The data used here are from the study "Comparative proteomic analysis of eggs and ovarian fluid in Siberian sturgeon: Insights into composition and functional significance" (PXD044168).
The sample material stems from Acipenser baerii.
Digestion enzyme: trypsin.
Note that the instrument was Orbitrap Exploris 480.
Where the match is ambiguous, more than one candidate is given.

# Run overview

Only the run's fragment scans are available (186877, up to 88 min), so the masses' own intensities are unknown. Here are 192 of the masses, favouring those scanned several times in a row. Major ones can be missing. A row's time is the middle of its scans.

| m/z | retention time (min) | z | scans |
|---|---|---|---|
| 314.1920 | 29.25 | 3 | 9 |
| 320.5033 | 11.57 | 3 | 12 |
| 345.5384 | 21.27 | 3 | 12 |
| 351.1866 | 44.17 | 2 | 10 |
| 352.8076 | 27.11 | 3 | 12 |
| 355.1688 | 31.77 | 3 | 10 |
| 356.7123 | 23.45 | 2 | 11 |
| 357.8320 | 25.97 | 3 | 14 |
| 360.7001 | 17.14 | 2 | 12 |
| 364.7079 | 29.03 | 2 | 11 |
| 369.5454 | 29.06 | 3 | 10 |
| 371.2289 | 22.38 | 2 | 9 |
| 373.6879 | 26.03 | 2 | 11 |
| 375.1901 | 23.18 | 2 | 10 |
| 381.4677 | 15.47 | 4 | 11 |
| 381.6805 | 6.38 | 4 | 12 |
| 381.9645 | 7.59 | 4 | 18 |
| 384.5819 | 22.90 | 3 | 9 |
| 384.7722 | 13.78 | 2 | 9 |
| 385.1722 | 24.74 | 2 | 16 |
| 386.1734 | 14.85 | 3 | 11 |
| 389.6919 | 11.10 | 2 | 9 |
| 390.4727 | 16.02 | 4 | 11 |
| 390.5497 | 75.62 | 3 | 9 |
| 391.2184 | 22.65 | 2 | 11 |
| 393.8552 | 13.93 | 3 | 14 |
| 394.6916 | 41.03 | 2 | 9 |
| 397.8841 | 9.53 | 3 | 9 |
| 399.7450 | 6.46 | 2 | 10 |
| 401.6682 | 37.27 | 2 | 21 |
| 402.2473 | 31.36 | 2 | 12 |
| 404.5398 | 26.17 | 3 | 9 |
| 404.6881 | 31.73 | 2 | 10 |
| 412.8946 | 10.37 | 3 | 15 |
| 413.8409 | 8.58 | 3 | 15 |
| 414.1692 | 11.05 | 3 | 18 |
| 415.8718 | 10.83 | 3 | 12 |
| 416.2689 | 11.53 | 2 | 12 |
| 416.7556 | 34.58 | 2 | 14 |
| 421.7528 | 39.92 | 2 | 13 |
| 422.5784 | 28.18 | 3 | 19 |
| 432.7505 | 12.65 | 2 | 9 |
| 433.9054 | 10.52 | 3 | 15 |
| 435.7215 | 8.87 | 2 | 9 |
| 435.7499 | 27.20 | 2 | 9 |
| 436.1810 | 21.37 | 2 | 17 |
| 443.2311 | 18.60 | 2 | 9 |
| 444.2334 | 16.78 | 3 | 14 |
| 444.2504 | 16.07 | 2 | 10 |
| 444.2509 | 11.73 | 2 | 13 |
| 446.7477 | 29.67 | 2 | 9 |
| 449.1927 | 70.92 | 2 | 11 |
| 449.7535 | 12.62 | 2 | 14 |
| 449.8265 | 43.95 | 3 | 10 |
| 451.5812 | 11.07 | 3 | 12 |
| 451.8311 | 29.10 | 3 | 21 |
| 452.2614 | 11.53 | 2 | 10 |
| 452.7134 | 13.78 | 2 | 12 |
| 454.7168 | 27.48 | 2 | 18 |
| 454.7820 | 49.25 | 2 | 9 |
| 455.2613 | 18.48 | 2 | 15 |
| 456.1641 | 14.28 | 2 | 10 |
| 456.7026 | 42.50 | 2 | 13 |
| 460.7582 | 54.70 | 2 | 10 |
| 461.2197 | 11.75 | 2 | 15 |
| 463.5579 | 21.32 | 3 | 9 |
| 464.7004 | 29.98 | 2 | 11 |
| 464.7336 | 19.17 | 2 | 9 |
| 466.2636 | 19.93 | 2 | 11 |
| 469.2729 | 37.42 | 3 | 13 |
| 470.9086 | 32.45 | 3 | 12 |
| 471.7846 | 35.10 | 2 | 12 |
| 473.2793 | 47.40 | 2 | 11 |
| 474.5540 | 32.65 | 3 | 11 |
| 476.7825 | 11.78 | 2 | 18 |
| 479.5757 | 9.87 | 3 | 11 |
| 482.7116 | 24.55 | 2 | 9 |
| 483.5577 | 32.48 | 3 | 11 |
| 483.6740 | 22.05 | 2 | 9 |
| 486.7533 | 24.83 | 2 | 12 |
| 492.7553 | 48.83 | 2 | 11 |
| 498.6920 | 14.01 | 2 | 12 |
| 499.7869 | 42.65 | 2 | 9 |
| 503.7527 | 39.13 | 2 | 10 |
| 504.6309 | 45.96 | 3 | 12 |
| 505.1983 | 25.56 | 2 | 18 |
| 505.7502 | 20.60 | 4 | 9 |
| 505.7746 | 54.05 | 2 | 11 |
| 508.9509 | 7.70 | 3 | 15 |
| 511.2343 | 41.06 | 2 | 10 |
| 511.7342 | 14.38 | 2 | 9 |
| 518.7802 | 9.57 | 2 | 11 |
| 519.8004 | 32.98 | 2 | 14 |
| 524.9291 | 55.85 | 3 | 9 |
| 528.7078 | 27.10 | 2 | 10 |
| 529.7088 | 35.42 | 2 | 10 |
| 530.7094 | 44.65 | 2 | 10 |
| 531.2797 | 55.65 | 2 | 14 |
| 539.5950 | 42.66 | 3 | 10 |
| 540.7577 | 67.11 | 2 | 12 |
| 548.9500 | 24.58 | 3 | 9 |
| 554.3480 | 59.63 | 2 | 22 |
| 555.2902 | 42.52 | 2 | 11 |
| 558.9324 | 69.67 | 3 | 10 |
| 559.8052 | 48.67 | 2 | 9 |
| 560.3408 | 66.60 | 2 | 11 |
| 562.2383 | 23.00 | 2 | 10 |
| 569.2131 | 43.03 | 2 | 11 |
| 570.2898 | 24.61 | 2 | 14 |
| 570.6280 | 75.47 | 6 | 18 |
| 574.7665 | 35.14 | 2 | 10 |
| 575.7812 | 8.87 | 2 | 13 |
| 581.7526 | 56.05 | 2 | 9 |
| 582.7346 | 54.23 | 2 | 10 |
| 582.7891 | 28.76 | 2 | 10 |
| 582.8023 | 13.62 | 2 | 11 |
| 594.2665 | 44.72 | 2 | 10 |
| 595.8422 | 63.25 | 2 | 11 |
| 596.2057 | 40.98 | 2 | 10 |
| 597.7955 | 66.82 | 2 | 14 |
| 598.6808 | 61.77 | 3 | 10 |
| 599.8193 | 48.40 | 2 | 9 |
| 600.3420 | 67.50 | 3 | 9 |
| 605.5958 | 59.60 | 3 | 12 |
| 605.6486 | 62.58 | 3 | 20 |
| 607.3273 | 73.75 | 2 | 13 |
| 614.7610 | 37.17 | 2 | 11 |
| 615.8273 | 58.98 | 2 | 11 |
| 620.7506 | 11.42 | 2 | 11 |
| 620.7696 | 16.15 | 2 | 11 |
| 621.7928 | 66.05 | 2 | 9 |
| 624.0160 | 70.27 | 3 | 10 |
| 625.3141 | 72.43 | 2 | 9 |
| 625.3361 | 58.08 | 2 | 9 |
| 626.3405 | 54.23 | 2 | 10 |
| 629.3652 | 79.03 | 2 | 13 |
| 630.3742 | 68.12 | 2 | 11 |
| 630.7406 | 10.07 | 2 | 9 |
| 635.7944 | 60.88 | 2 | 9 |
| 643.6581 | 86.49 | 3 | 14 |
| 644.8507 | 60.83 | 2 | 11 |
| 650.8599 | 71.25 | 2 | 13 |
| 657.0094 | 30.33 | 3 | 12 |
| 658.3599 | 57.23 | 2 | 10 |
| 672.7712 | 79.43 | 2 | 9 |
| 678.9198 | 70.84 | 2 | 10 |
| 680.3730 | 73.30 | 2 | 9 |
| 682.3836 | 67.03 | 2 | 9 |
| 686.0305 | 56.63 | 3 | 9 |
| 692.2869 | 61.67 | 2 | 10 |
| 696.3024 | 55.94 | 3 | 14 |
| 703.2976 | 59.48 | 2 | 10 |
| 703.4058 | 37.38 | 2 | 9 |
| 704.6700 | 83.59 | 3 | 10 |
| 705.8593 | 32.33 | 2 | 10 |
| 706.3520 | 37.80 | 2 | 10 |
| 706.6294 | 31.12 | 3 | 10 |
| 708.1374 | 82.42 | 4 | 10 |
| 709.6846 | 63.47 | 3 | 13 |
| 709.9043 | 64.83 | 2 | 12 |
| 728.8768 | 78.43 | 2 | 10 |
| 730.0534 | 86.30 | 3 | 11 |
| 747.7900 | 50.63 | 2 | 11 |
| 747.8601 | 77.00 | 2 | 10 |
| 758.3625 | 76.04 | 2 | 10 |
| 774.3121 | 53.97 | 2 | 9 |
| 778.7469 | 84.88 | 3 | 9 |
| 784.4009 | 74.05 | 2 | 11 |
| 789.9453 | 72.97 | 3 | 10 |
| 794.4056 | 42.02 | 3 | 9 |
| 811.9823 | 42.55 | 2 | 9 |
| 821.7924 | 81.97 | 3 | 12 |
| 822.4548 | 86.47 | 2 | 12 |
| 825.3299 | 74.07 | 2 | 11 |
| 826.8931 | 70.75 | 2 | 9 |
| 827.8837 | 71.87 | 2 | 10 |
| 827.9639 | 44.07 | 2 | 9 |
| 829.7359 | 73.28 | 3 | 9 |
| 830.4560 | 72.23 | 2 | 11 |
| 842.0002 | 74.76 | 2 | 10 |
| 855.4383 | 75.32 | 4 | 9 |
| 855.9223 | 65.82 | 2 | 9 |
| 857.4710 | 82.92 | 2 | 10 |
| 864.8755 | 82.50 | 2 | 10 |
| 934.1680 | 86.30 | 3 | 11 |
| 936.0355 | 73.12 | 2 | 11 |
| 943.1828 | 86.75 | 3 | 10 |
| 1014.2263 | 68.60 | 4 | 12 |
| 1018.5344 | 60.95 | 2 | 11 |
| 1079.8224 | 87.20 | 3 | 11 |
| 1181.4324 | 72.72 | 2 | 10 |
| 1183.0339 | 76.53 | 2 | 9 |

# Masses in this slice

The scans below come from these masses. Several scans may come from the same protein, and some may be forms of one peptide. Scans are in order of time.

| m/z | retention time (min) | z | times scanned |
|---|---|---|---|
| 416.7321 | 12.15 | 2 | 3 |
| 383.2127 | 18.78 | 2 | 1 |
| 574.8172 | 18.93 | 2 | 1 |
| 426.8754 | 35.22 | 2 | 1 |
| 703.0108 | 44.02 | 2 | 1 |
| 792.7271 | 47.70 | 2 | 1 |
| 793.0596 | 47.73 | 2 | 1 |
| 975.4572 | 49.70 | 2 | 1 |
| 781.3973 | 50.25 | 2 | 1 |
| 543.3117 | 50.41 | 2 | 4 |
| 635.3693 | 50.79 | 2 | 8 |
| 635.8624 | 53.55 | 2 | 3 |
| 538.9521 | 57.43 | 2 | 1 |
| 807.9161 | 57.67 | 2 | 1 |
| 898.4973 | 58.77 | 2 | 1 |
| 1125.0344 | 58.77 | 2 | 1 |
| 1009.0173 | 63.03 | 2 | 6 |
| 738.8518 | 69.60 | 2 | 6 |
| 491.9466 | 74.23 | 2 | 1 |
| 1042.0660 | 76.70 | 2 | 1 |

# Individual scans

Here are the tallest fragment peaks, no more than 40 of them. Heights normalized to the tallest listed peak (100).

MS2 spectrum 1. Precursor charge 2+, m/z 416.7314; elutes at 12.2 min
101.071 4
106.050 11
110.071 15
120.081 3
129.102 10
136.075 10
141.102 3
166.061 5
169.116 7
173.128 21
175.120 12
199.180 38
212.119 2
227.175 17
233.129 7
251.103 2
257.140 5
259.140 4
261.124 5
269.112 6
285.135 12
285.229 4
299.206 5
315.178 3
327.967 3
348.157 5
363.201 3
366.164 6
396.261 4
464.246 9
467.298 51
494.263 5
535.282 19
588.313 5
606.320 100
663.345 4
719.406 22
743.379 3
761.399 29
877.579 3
Sequences that fit: {"KAVPAPYS": 0.99}
From: Zona pellucida AX (ZPAX, A0A1S6PDB2, Acipenser ruthenus)
Labelled peaks:
106.050  y(1)
269.112  y(2)
366.164  y(3)
299.206  b(3)
396.261  b(4)
467.298  b(5)
251.103  y(2)-H2O
348.157  y(3)-H2O
136.075  Y immonium

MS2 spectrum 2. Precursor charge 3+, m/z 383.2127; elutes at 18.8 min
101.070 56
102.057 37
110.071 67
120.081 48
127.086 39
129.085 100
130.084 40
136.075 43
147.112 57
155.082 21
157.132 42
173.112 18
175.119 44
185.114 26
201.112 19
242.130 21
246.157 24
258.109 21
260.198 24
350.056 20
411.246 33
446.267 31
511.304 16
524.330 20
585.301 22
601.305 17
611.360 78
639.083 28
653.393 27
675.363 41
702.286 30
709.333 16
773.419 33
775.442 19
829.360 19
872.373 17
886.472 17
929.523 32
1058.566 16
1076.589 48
Sequences that fit: {"AFRPETSLAR": 0.99}
From: Long-chain specific acyl-CoA dehydrogenase, mitochondrial (EOD39_1142, A0A444UG52, Acipenser ruthenus)
Labelled peaks:
175.119  y(1)
246.157  y(2)
446.267  y(4)
773.419  y(7)
929.523  y(8)
1076.589  y(9)
601.305  b(5)
1058.566  y(9)-H2O
102.057  E immonium
120.081  F immonium

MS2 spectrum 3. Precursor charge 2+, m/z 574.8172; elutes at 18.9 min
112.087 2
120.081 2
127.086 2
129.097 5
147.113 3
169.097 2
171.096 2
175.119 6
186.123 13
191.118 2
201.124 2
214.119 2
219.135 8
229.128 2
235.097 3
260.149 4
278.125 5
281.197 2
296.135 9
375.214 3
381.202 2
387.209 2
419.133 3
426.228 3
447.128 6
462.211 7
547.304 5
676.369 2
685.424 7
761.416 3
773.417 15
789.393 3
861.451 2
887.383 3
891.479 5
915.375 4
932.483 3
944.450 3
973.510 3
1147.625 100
Sequences that fit: {"AFRPETSLAR via the M+1 peak": 0.75, "other": 0.25}
From: Long-chain specific acyl-CoA dehydrogenase, mitochondrial (EOD39_1142, A0A444UG52, Acipenser ruthenus), if the peptide is right
Labelled peaks:
175.119  y(1)
676.369  y(6)
773.417  y(7)
387.209  y(7)^2+
375.214  b(3)
789.393  b(7)
973.510  b(9)
229.128  y(2)-NH3
191.118  a(2)
1147.625  precursor
112.087  R-NH3 immonium
120.081  F immonium

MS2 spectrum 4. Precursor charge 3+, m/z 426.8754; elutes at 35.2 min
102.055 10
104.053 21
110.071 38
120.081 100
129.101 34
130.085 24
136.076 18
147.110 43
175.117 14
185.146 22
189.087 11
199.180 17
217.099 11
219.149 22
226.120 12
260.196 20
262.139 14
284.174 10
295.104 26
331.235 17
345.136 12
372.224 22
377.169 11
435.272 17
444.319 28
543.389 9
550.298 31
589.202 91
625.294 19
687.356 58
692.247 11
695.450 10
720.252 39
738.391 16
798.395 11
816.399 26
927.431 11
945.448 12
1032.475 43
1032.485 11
Sequences that fit: {"VFSEEHDIFR": 0.99}
From: Long-chain specific acyl-CoA dehydrogenase, mitochondrial (EOD39_1142, A0A444UG52, Acipenser ruthenus)
Labelled peaks:
175.117  y(1)
435.272  y(3)
550.298  y(4)
687.356  y(5)
816.399  y(6)
945.448  y(7)
1032.475  y(8)
798.395  y(6)-H2O
927.431  y(7)-H2O
219.149  a(2)
102.055  E immonium
110.071  H immonium
120.081  F immonium

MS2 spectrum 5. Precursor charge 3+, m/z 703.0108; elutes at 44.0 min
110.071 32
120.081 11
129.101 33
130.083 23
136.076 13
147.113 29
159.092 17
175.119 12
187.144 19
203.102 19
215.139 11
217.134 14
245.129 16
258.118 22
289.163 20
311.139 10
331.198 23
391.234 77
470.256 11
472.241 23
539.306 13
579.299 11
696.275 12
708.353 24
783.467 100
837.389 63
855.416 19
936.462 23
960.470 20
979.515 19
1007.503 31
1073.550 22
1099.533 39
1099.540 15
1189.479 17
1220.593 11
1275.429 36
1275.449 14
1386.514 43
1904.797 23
Sequences that fit: {"RFFQEEVAPFHQQWEK via the M+1 peak": 0.90}
From: Long-chain specific acyl-CoA dehydrogenase, mitochondrial (EOD39_1142, A0A444UG52, Acipenser ruthenus)
Labelled peaks:
147.113  y(1)
855.416  y(6)
1099.533  y(8)
579.299  b(4)
708.353  b(5)
837.389  b(6)
936.462  b(7)
1007.503  b(8)
110.071  H immonium
120.081  F immonium
159.092  W immonium

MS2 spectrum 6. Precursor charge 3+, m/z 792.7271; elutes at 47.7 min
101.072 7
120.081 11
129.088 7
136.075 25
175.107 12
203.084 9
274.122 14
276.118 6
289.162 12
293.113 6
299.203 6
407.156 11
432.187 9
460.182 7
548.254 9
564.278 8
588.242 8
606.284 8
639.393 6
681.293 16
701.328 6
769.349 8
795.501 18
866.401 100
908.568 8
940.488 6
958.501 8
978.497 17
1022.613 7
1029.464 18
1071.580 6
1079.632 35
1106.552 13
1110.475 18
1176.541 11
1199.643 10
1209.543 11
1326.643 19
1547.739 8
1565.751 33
Sequences that fit: {"KAVPAPYSGSLEFYPYSSEQR": 0.90}
From: Zona pellucida AX (ZPAX, A0A1S6PDB2, Acipenser ruthenus)
Labelled peaks:
606.284  y(5)
769.349  y(6)
866.401  y(7)
1029.464  y(8)
1176.541  y(9)
958.501  b(10)
1071.580  b(11)
940.488  b(10)-H2O
101.072  Q immonium
120.081  F immonium
136.075  Y immonium
Probable second peptide in the scan: QQGYQIAIYNDNR, charge 2, m/z 791.89; its peaks: y(2) 289.162, y(5) 681.293, y(8) 978.497, y(9) 1106.552, y(11) 1326.643

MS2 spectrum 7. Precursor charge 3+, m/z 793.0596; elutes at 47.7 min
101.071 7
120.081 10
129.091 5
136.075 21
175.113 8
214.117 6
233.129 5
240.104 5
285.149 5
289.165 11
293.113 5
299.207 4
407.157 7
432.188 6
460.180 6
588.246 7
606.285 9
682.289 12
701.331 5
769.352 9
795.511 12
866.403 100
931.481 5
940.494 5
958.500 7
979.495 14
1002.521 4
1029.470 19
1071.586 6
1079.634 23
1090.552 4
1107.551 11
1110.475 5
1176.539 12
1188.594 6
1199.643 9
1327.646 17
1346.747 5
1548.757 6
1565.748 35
Sequences that fit: {"KAVPAPYSGSLEFYPYSSEQR via the M+1 peak": 0.90}
From: Zona pellucida AX (ZPAX, A0A1S6PDB2, Acipenser ruthenus)
Labelled peaks:
606.285  y(5)
769.352  y(6)
866.403  y(7)
1029.470  y(8)
1176.539  y(9)
299.207  b(3)
958.500  b(10)
1071.586  b(11)
701.331  y(11)-NH3^2+
940.494  b(10)-H2O
101.071  Q immonium
120.081  F immonium
136.075  Y immonium

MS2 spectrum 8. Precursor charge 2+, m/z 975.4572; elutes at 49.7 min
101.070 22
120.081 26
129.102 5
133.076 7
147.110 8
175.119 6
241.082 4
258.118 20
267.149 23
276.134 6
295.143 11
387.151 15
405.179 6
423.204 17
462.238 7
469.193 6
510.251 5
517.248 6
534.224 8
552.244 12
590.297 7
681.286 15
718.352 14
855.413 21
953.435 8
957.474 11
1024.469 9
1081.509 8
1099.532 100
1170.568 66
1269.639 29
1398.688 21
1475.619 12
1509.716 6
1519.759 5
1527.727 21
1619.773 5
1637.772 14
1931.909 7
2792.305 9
Sequences that fit: {"FFQEEVAPFHQQWEK": 0.90}
From: Long-chain specific acyl-CoA dehydrogenase, mitochondrial (EOD39_1142, A0A444UG52, Acipenser ruthenus)
Labelled peaks:
147.110  y(1)
462.238  y(3)
590.297  y(4)
718.352  y(5)
855.413  y(6)
1099.532  y(8)
1170.568  y(9)
1269.639  y(10)
1398.688  y(11)
1527.727  y(12)
295.143  b(2)
423.204  b(3)
552.244  b(4)
681.286  b(5)
129.102  y(1)-H2O
1081.509  y(8)-H2O
1509.716  y(12)-H2O
1637.772  y(13)-H2O
267.149  a(2)
276.134  FQ internal
387.151  QEE internal
405.179  FQE internal
534.224  FQEE internal
101.070  Q immonium
120.081  F immonium

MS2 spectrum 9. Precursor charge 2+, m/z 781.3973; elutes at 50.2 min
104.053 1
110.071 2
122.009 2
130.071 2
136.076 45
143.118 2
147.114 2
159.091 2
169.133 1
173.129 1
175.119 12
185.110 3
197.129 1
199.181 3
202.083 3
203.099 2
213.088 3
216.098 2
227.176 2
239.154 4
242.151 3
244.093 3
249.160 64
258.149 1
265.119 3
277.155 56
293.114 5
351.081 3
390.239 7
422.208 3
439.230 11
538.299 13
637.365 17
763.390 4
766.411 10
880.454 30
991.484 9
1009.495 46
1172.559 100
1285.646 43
Sequences that fit: {"YLIYENEVVYTR": 0.99}
From: Zona pellucida AX (ZPAX, A0A1S6PDB2, Acipenser ruthenus)
Labelled peaks:
175.119  y(1)
439.230  y(3)
538.299  y(4)
637.365  y(5)
766.411  y(6)
880.454  y(7)
1009.495  y(8)
1172.559  y(9)
1285.646  y(10)
277.155  b(2)
390.239  b(3)
422.208  y(3)-NH3
991.484  y(8)-H2O
249.160  a(2)
199.181  LI-CO internal
216.098  EN-CO internal
227.176  LI internal
244.093  EN internal
265.119  YT internal
293.114  YE internal
136.076  Y immonium

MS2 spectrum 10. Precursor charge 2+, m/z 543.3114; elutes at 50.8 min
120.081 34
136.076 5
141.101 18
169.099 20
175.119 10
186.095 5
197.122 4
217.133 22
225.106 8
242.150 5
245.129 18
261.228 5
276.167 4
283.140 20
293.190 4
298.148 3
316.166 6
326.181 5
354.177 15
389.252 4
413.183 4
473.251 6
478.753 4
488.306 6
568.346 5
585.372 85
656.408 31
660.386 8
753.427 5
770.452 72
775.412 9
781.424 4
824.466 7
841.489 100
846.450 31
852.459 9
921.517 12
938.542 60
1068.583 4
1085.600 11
Sequences that fit: {"FPANAPVITR": 0.99}
From: Zona pellucida AX (ZPAX, A0A1S6PDB2, Acipenser ruthenus)
Labelled peaks:
175.119  y(1)
276.167  y(2)
389.252  y(3)
585.372  y(5)
293.190  y(5)^2+
656.408  y(6)
770.452  y(7)
841.489  y(8)
938.542  y(9)
245.129  b(2)
316.166  b(3)
568.346  y(5)-NH3
753.427  y(7)-NH3
824.466  y(8)-NH3
921.517  y(9)-NH3
413.183  b(4)-NH3
217.133  a(2)
283.140  PAN internal
354.177  PANA internal
120.081  F immonium

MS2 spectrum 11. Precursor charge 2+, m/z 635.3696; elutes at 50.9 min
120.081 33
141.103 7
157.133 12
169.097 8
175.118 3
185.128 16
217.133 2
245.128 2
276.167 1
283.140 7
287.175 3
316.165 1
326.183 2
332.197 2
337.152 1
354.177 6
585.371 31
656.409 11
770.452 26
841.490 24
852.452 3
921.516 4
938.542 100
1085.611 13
Compared with scan 10, the neutral mass is about 184.12 Da heavier. The peaks in common include that scan's y(1), y(2), y(5), y(6), y(7), y(8) and y(9).
Sequences that fit: {"ALFPANAPVITR": 0.99}
From: Zona pellucida AX (ZPAX, A0A1S6PDB2, Acipenser ruthenus)
Labelled peaks:
175.118  y(1)
276.167  y(2)
585.371  y(5)
656.409  y(6)
770.452  y(7)
841.490  y(8)
938.542  y(9)
1085.611  y(10)
185.128  b(2)
332.197  b(3)
921.516  y(9)-NH3
157.133  a(2)
141.103  PA-CO internal
169.097  PA internal
217.133  FP-CO internal
245.128  FP internal
283.140  PAN internal
316.165  FPA internal
354.177  PANA internal
120.081  F immonium

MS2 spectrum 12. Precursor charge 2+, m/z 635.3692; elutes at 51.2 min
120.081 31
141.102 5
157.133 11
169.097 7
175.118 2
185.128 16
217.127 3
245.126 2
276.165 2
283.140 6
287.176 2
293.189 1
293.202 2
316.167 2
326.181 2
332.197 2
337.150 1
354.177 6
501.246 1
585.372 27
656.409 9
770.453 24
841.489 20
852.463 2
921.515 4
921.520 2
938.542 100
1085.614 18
The same precursor as scan 11 and at about the same time. Shared peaks include scan 11's y(1), y(2), y(5), y(6), y(7), y(8), y(9) and y(10).
Sequences that fit: {"ALFPANAPVITR": 0.99}
From: Zona pellucida AX (ZPAX, A0A1S6PDB2, Acipenser ruthenus)
Labelled peaks:
175.118  y(1)
276.165  y(2)
585.372  y(5)
656.409  y(6)
770.453  y(7)
841.489  y(8)
938.542  y(9)
1085.614  y(10)
185.128  b(2)
332.197  b(3)
921.515  y(9)-NH3
157.133  a(2)
141.102  PA-CO internal
169.097  PA internal
245.126  FP internal
283.140  PAN internal
316.167  FPA internal
354.177  PANA internal
120.081  F immonium

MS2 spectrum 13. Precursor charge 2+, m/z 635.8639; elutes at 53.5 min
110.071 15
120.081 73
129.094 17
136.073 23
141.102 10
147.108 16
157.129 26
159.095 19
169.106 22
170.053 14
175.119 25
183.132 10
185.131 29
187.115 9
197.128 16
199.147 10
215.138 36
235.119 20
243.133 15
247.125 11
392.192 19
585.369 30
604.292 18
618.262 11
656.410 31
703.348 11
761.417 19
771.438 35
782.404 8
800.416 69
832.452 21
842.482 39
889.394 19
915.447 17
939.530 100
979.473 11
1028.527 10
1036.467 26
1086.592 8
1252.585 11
Relative to scan 11, this peptide measures about 0.99 Da heavier. Recurring here: that scan's b(2), y(1), y(5) and y(6). Shifted by that mass: that scan's y(7) to 771.438, y(8) to 842.482, y(9) to 939.530, y(10) to 1086.592.
Sequences that fit: {"ALFPAN[Deamidated]APVITR": 0.99}
From: Zona pellucida AX (ZPAX, A0A1S6PDB2, Acipenser ruthenus)
Labelled peaks:
175.119  y(1)
585.369  y(5)
656.410  y(6)
771.438  y(7)
842.482  y(8)
939.530  y(9)
1086.592  y(10)
185.131  b(2)
120.081  F immonium

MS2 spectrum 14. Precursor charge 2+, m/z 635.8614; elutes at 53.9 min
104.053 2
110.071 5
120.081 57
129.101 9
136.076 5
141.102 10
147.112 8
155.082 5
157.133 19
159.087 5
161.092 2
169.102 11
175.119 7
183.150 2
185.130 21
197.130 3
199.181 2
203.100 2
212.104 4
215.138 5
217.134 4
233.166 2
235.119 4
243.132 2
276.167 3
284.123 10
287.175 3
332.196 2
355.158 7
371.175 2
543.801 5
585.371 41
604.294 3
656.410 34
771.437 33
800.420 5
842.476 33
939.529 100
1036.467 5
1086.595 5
Same precursor as scan 13 and at about the same time. Shared peaks include that scan's b(2), y(1), y(5), y(6), y(7), y(8), y(9) and y(10).
Sequences that fit: {"ALFPAN[Deamidated]APVITR": 0.99}
From: Zona pellucida AX (ZPAX, A0A1S6PDB2, Acipenser ruthenus)
Labelled peaks:
175.119  y(1)
276.167  y(2)
585.371  y(5)
656.410  y(6)
771.437  y(7)
842.476  y(8)
939.529  y(9)
1086.595  y(10)
543.801  y(10)^2+
185.130  b(2)
332.196  b(3)
157.133  a(2)
197.130  PV internal
215.138  IT internal
284.123  PAN[Deamidated] internal
120.081  F immonium

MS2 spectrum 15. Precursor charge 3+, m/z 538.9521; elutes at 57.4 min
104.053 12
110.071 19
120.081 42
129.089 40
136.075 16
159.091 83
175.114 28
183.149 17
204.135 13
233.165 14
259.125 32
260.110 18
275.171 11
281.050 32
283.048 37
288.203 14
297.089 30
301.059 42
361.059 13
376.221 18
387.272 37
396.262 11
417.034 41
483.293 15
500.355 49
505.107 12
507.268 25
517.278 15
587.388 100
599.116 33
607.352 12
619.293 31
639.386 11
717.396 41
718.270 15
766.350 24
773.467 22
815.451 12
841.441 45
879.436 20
Sequences that fit: {"EQIEHFLPLMTAGK via the M+1 peak": 0.85, "other": 0.15}
From: Long-chain specific acyl-CoA dehydrogenase, mitochondrial (EOD39_1142, A0A444UG52, Acipenser ruthenus)
Labelled peaks:
204.135  y(2)
275.171  y(3)
376.221  y(4)
507.268  y(5)
717.396  y(7)
619.293  b(5)-H2O
766.350  b(6)-H2O
879.436  b(7)-H2O
104.053  M immonium
110.071  H immonium
120.081  F immonium

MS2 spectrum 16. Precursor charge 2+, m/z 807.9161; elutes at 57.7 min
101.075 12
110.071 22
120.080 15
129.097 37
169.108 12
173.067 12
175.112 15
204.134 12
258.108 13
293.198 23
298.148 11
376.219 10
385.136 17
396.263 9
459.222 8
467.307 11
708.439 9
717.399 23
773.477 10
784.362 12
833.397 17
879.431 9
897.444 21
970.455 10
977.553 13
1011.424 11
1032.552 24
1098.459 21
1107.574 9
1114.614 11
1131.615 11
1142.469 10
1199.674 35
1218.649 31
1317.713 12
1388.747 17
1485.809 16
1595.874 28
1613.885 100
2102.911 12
Sequences that fit: {"EQIEHFLPLMTAGK via the M+1 peak": 0.90}
From: Long-chain specific acyl-CoA dehydrogenase, mitochondrial (EOD39_1142, A0A444UG52, Acipenser ruthenus)
Labelled peaks:
204.134  y(2)
376.219  y(4)
717.399  y(7)
977.553  y(9)
1114.614  y(10)
258.108  b(2)
784.362  b(6)
897.444  b(7)
1107.574  b(9)
879.431  b(7)-H2O
110.071  H immonium
120.080  F immonium

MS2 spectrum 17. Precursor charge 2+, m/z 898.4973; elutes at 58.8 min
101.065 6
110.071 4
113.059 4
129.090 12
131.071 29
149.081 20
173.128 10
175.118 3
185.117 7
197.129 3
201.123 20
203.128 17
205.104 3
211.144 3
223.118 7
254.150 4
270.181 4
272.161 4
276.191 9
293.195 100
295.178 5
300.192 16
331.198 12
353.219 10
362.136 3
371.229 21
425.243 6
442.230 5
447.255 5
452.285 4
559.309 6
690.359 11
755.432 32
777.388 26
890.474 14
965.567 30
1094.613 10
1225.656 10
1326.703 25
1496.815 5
Sequences that fit: {"TVVAVTMEPIPVVEPSK": 0.99}
From: Zona pellucida AX (ZPAX, A0A1S6PDB2, Acipenser ruthenus)
Labelled peaks:
331.198  y(3)
559.309  y(5)
755.432  y(7)
965.567  y(9)
1094.613  y(10)
1225.656  y(11)
1326.703  y(12)
1496.815  y(14)
201.123  b(2)
300.192  b(3)
371.229  b(4)
442.230  y(4)-H2O
353.219  b(4)-H2O
452.285  b(5)-H2O
173.128  a(2)
197.129  PV internal
211.144  PI internal
254.150  AVT-H2O internal
270.181  VVA internal
272.161  AVT internal
362.136  TME internal
425.243  PVVE internal

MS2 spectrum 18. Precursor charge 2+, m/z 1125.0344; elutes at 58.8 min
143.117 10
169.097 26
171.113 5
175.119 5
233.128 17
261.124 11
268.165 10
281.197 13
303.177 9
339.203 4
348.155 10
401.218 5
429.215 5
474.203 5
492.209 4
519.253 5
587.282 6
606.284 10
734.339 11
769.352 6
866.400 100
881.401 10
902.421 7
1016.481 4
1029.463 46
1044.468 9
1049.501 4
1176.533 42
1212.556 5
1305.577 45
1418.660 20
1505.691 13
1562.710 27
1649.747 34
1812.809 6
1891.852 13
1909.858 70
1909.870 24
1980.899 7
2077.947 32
Sequences that fit: {"AVPAPYSGSLEFYPYSSEQR via the M+1 peak": 0.99}
From: Zona pellucida AX (ZPAX, A0A1S6PDB2, Acipenser ruthenus)
Labelled peaks:
175.119  y(1)
303.177  y(2)
519.253  y(4)
606.284  y(5)
769.352  y(6)
866.400  y(7)
1029.463  y(8)
1176.533  y(9)
1305.577  y(10)
1418.660  y(11)
1505.691  y(12)
1562.710  y(13)
1649.747  y(14)
1812.809  y(15)
1909.858  y(16)
1980.899  y(17)
2077.947  y(18)
171.113  b(2)
268.165  b(3)
339.203  b(4)
1891.852  y(16)-H2O
143.117  a(2)
169.097  PA internal
233.128  PY-CO internal
261.124  PY internal
348.155  PYS internal
429.215  PAPY internal
492.209  PYSGS internal

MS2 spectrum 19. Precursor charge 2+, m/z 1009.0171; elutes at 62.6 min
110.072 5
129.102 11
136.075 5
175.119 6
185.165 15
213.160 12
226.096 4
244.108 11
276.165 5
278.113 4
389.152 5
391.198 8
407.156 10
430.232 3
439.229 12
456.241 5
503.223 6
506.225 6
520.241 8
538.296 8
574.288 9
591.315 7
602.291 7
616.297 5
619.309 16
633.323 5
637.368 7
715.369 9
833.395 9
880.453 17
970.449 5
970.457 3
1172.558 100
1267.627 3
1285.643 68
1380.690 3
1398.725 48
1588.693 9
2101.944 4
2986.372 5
Against scan 9, this peptide measures about 455.24 Da heavier. Shared peaks include scan 9's y(1), y(3), y(4), y(5), y(7), y(9) and y(10).
Sequences that fit: {"IVENYLIYENEVVYTR": 0.99}
From: Zona pellucida AX (ZPAX, A0A1S6PDB2, Acipenser ruthenus)
Labelled peaks:
175.119  y(1)
276.165  y(2)
439.229  y(3)
538.296  y(4)
637.368  y(5)
880.453  y(7)
1172.558  y(9)
1285.643  y(10)
1398.725  y(11)
213.160  b(2)
456.241  b(4)
619.309  b(5)
1267.627  y(10)-H2O
715.369  b(6)-NH3
185.165  a(2)
591.315  a(5)
278.113  NY internal
391.198  NYL internal
407.156  ENY internal
506.225  VENY internal
520.241  ENYL internal
136.075  Y immonium

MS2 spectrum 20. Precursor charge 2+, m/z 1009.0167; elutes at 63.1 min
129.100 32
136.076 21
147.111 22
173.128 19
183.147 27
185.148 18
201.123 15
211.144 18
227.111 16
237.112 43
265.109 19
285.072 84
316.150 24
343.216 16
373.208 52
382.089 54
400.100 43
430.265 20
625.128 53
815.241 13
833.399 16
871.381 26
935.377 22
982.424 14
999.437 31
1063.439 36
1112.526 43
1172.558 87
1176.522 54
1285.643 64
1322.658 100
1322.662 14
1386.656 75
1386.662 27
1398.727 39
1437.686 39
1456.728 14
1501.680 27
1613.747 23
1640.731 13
The same precursor as scan 19. The peaks in common include scan 19's y(9), y(10) and y(11).
Sequences that fit: {"IVENYLIYENEVVYTR": 0.60, "other": 0.40}
From: Zona pellucida AX (ZPAX, A0A1S6PDB2, Acipenser ruthenus), if the peptide is right
Labelled peaks:
1172.558  y(9)
1285.643  y(10)
1398.727  y(11)
136.076  Y immonium

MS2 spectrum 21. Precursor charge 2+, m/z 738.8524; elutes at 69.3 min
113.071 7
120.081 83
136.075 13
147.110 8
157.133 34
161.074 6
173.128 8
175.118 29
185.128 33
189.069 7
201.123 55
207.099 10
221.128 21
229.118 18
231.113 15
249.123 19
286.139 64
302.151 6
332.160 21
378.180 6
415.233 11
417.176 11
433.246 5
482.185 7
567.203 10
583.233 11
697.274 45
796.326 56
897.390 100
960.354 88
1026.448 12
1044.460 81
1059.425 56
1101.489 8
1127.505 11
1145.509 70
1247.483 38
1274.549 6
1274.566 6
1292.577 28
Sequences that fit: {"ALFTFTVNTC[Methylthio]GTR": 0.99}
From: Zona pellucida AX (ZPAX, A0A1S6PDB2, Acipenser ruthenus)
Labelled peaks:
175.118  y(1)
482.185  y(4)
583.233  y(5)
697.274  y(6)
897.390  y(8)
1044.460  y(9)
1145.509  y(10)
1292.577  y(11)
185.128  b(2)
433.246  b(4)
1026.448  y(9)-H2O
1274.566  y(11)-H2O
415.233  b(4)-H2O
157.133  a(2)
173.128  TV-CO internal
201.123  TV internal
221.128  FT-CO internal
231.113  FT-H2O internal
249.123  FT internal
120.081  F immonium
Probable second peptide in the scan: DIGMVYTEQC[Methylthio]DR, charge 2, m/z 738.30; its peaks: b(2) 229.118, b(3) 286.139, y(4) 567.203, y(7) 960.354, y(8) 1059.425, y(10) 1247.483

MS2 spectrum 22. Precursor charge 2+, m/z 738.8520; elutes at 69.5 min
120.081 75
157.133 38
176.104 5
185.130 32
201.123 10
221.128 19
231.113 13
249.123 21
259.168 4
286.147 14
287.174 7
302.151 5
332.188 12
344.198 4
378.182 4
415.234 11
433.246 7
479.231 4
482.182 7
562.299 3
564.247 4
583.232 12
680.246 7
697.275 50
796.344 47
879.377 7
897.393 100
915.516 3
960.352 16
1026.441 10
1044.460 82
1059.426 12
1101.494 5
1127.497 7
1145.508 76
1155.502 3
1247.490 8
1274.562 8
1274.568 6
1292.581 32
Same precursor as scan 21 and at about the same time. The peaks in common include scan 21's b(4), y(4), y(5), y(6), y(8), y(9), y(10) and y(11).
Sequences that fit: {"ALFTFTVNTC[Methylthio]GTR": 0.99}
From: Zona pellucida AX (ZPAX, A0A1S6PDB2, Acipenser ruthenus)
Labelled peaks:
482.182  y(4)
583.232  y(5)
697.275  y(6)
796.344  y(7)
897.393  y(8)
1044.460  y(9)
1145.508  y(10)
1292.581  y(11)
185.130  b(2)
433.246  b(4)
680.246  y(6)-NH3
879.377  y(8)-H2O
1026.441  y(9)-H2O
564.247  y(10)-H2O^2+
1274.568  y(11)-H2O
415.234  b(4)-H2O
562.299  b(5)-H2O
1127.497  b(10)-NH3
157.133  a(2)
201.123  TV internal
221.128  FT-CO internal
231.113  FT-H2O internal
249.123  FT internal
120.081  F immonium

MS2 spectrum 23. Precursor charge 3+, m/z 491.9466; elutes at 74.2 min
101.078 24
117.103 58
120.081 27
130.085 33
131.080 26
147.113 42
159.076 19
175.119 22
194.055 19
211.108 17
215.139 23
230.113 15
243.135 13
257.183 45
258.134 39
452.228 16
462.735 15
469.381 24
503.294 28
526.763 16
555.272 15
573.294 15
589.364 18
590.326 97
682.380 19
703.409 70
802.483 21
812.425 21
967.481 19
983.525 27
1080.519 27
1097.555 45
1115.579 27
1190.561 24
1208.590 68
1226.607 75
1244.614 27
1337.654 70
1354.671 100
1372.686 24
Sequences that fit: {"SAATLEVVLSSIQR": 0.99}
From: Zona pellucida AX (ZPAX, A0A1S6PDB2, Acipenser ruthenus)
Labelled peaks:
175.119  y(1)
503.294  y(4)
590.326  y(5)
703.409  y(6)
802.483  y(7)
159.076  b(2)
230.113  b(3)
573.294  b(6)
555.272  b(6)-H2O
131.080  a(2)

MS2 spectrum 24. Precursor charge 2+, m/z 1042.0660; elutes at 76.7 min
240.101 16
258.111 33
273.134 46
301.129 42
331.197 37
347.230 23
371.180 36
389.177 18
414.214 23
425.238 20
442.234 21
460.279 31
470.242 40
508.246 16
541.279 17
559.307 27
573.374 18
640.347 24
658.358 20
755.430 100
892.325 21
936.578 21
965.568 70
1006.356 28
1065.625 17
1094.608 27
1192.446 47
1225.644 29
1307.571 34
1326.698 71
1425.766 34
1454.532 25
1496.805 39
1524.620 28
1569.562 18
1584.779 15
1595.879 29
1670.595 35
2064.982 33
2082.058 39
Against scan 17, this peptide measures about 287.14 Da heavier. Shared peaks include scan 17's y(3), y(5), y(7), y(9), y(10), y(11), y(12) and y(14). Moved by the same mass: scan 17's b(4) to 658.358 (b(7) here).
Sequences that fit: {"GVMTVVAVTMEPIPVVEPSK": 0.99}
From: Zona pellucida AX (ZPAX, A0A1S6PDB2, Acipenser ruthenus)
Labelled peaks:
331.197  y(3)
559.307  y(5)
755.430  y(7)
965.568  y(9)
1094.608  y(10)
1225.644  y(11)
1326.698  y(12)
1496.805  y(14)
1595.879  y(15)
658.358  b(7)
1425.766  b(14)
442.234  y(4)-H2O
371.180  b(4)-H2O
470.242  b(5)-H2O
640.347  b(7)-H2O
425.238  PVVE internal

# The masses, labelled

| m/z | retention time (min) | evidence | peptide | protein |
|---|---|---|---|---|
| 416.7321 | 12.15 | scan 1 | KAVPAPYS | ZPAX |
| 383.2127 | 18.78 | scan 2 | AFRPETSLAR | Long-chain specific acyl-CoA dehydrogenase, mitochondrial (A0A444UG52) |
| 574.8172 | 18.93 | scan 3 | AFRPETSLAR via the M+1 peak (uncertain) | Long-chain specific acyl-CoA dehydrogenase, mitochondrial (A0A444UG52), if the peptide is right |
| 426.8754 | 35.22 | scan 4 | VFSEEHDIFR | Long-chain specific acyl-CoA dehydrogenase, mitochondrial (A0A444UG52) |
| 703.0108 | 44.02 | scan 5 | RFFQEEVAPFHQQWEK via the M+1 peak | Long-chain specific acyl-CoA dehydrogenase, mitochondrial (A0A444UG52) |
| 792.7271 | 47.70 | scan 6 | KAVPAPYSGSLEFYPYSSEQR | ZPAX |
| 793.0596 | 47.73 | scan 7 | KAVPAPYSGSLEFYPYSSEQR via the M+1 peak | ZPAX |
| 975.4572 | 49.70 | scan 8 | FFQEEVAPFHQQWEK | Long-chain specific acyl-CoA dehydrogenase, mitochondrial (A0A444UG52) |
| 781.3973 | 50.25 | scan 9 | YLIYENEVVYTR | ZPAX |
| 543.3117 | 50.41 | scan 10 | FPANAPVITR | ZPAX |
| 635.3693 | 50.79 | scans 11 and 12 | ALFPANAPVITR | ZPAX |
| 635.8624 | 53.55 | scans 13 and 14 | ALFPAN[Deamidated]APVITR | ZPAX |
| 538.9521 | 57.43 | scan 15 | EQIEHFLPLMTAGK via the M+1 peak | Long-chain specific acyl-CoA dehydrogenase, mitochondrial (A0A444UG52) |
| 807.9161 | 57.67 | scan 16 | EQIEHFLPLMTAGK via the M+1 peak | Long-chain specific acyl-CoA dehydrogenase, mitochondrial (A0A444UG52) |
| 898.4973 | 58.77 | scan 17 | TVVAVTMEPIPVVEPSK | ZPAX |
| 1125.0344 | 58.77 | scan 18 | AVPAPYSGSLEFYPYSSEQR via the M+1 peak | ZPAX |
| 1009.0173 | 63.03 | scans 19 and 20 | IVENYLIYENEVVYTR | ZPAX |
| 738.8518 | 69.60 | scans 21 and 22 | ALFTFTVNTC[Methylthio]GTR | ZPAX |
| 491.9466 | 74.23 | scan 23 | SAATLEVVLSSIQR | ZPAX |
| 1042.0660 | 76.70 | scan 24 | GVMTVVAVTMEPIPVVEPSK | ZPAX |

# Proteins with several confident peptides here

- Scans 1, 6, 7, 9, 10, 11, 12, 13, 14, 17, 18, 19, 21, 22, 23 and 24: 11 peptides of Zona pellucida AX (ZPAX, A0A1S6PDB2, Acipenser ruthenus). These scans cover residues 457-470, 485-504, 522-534, 537-564 and 589-609 of its 832 residues. Scan 20 may belong here too.
- Scans 2, 4, 5, 8, 15 and 16: 5 peptides of Long-chain specific acyl-CoA dehydrogenase, mitochondrial (EOD39_1142, A0A444UG52, Acipenser ruthenus). These scans cover residues 225-234, 244-253, 258-273 and 344-357 of its 798 residues. Scan 3 may belong here too.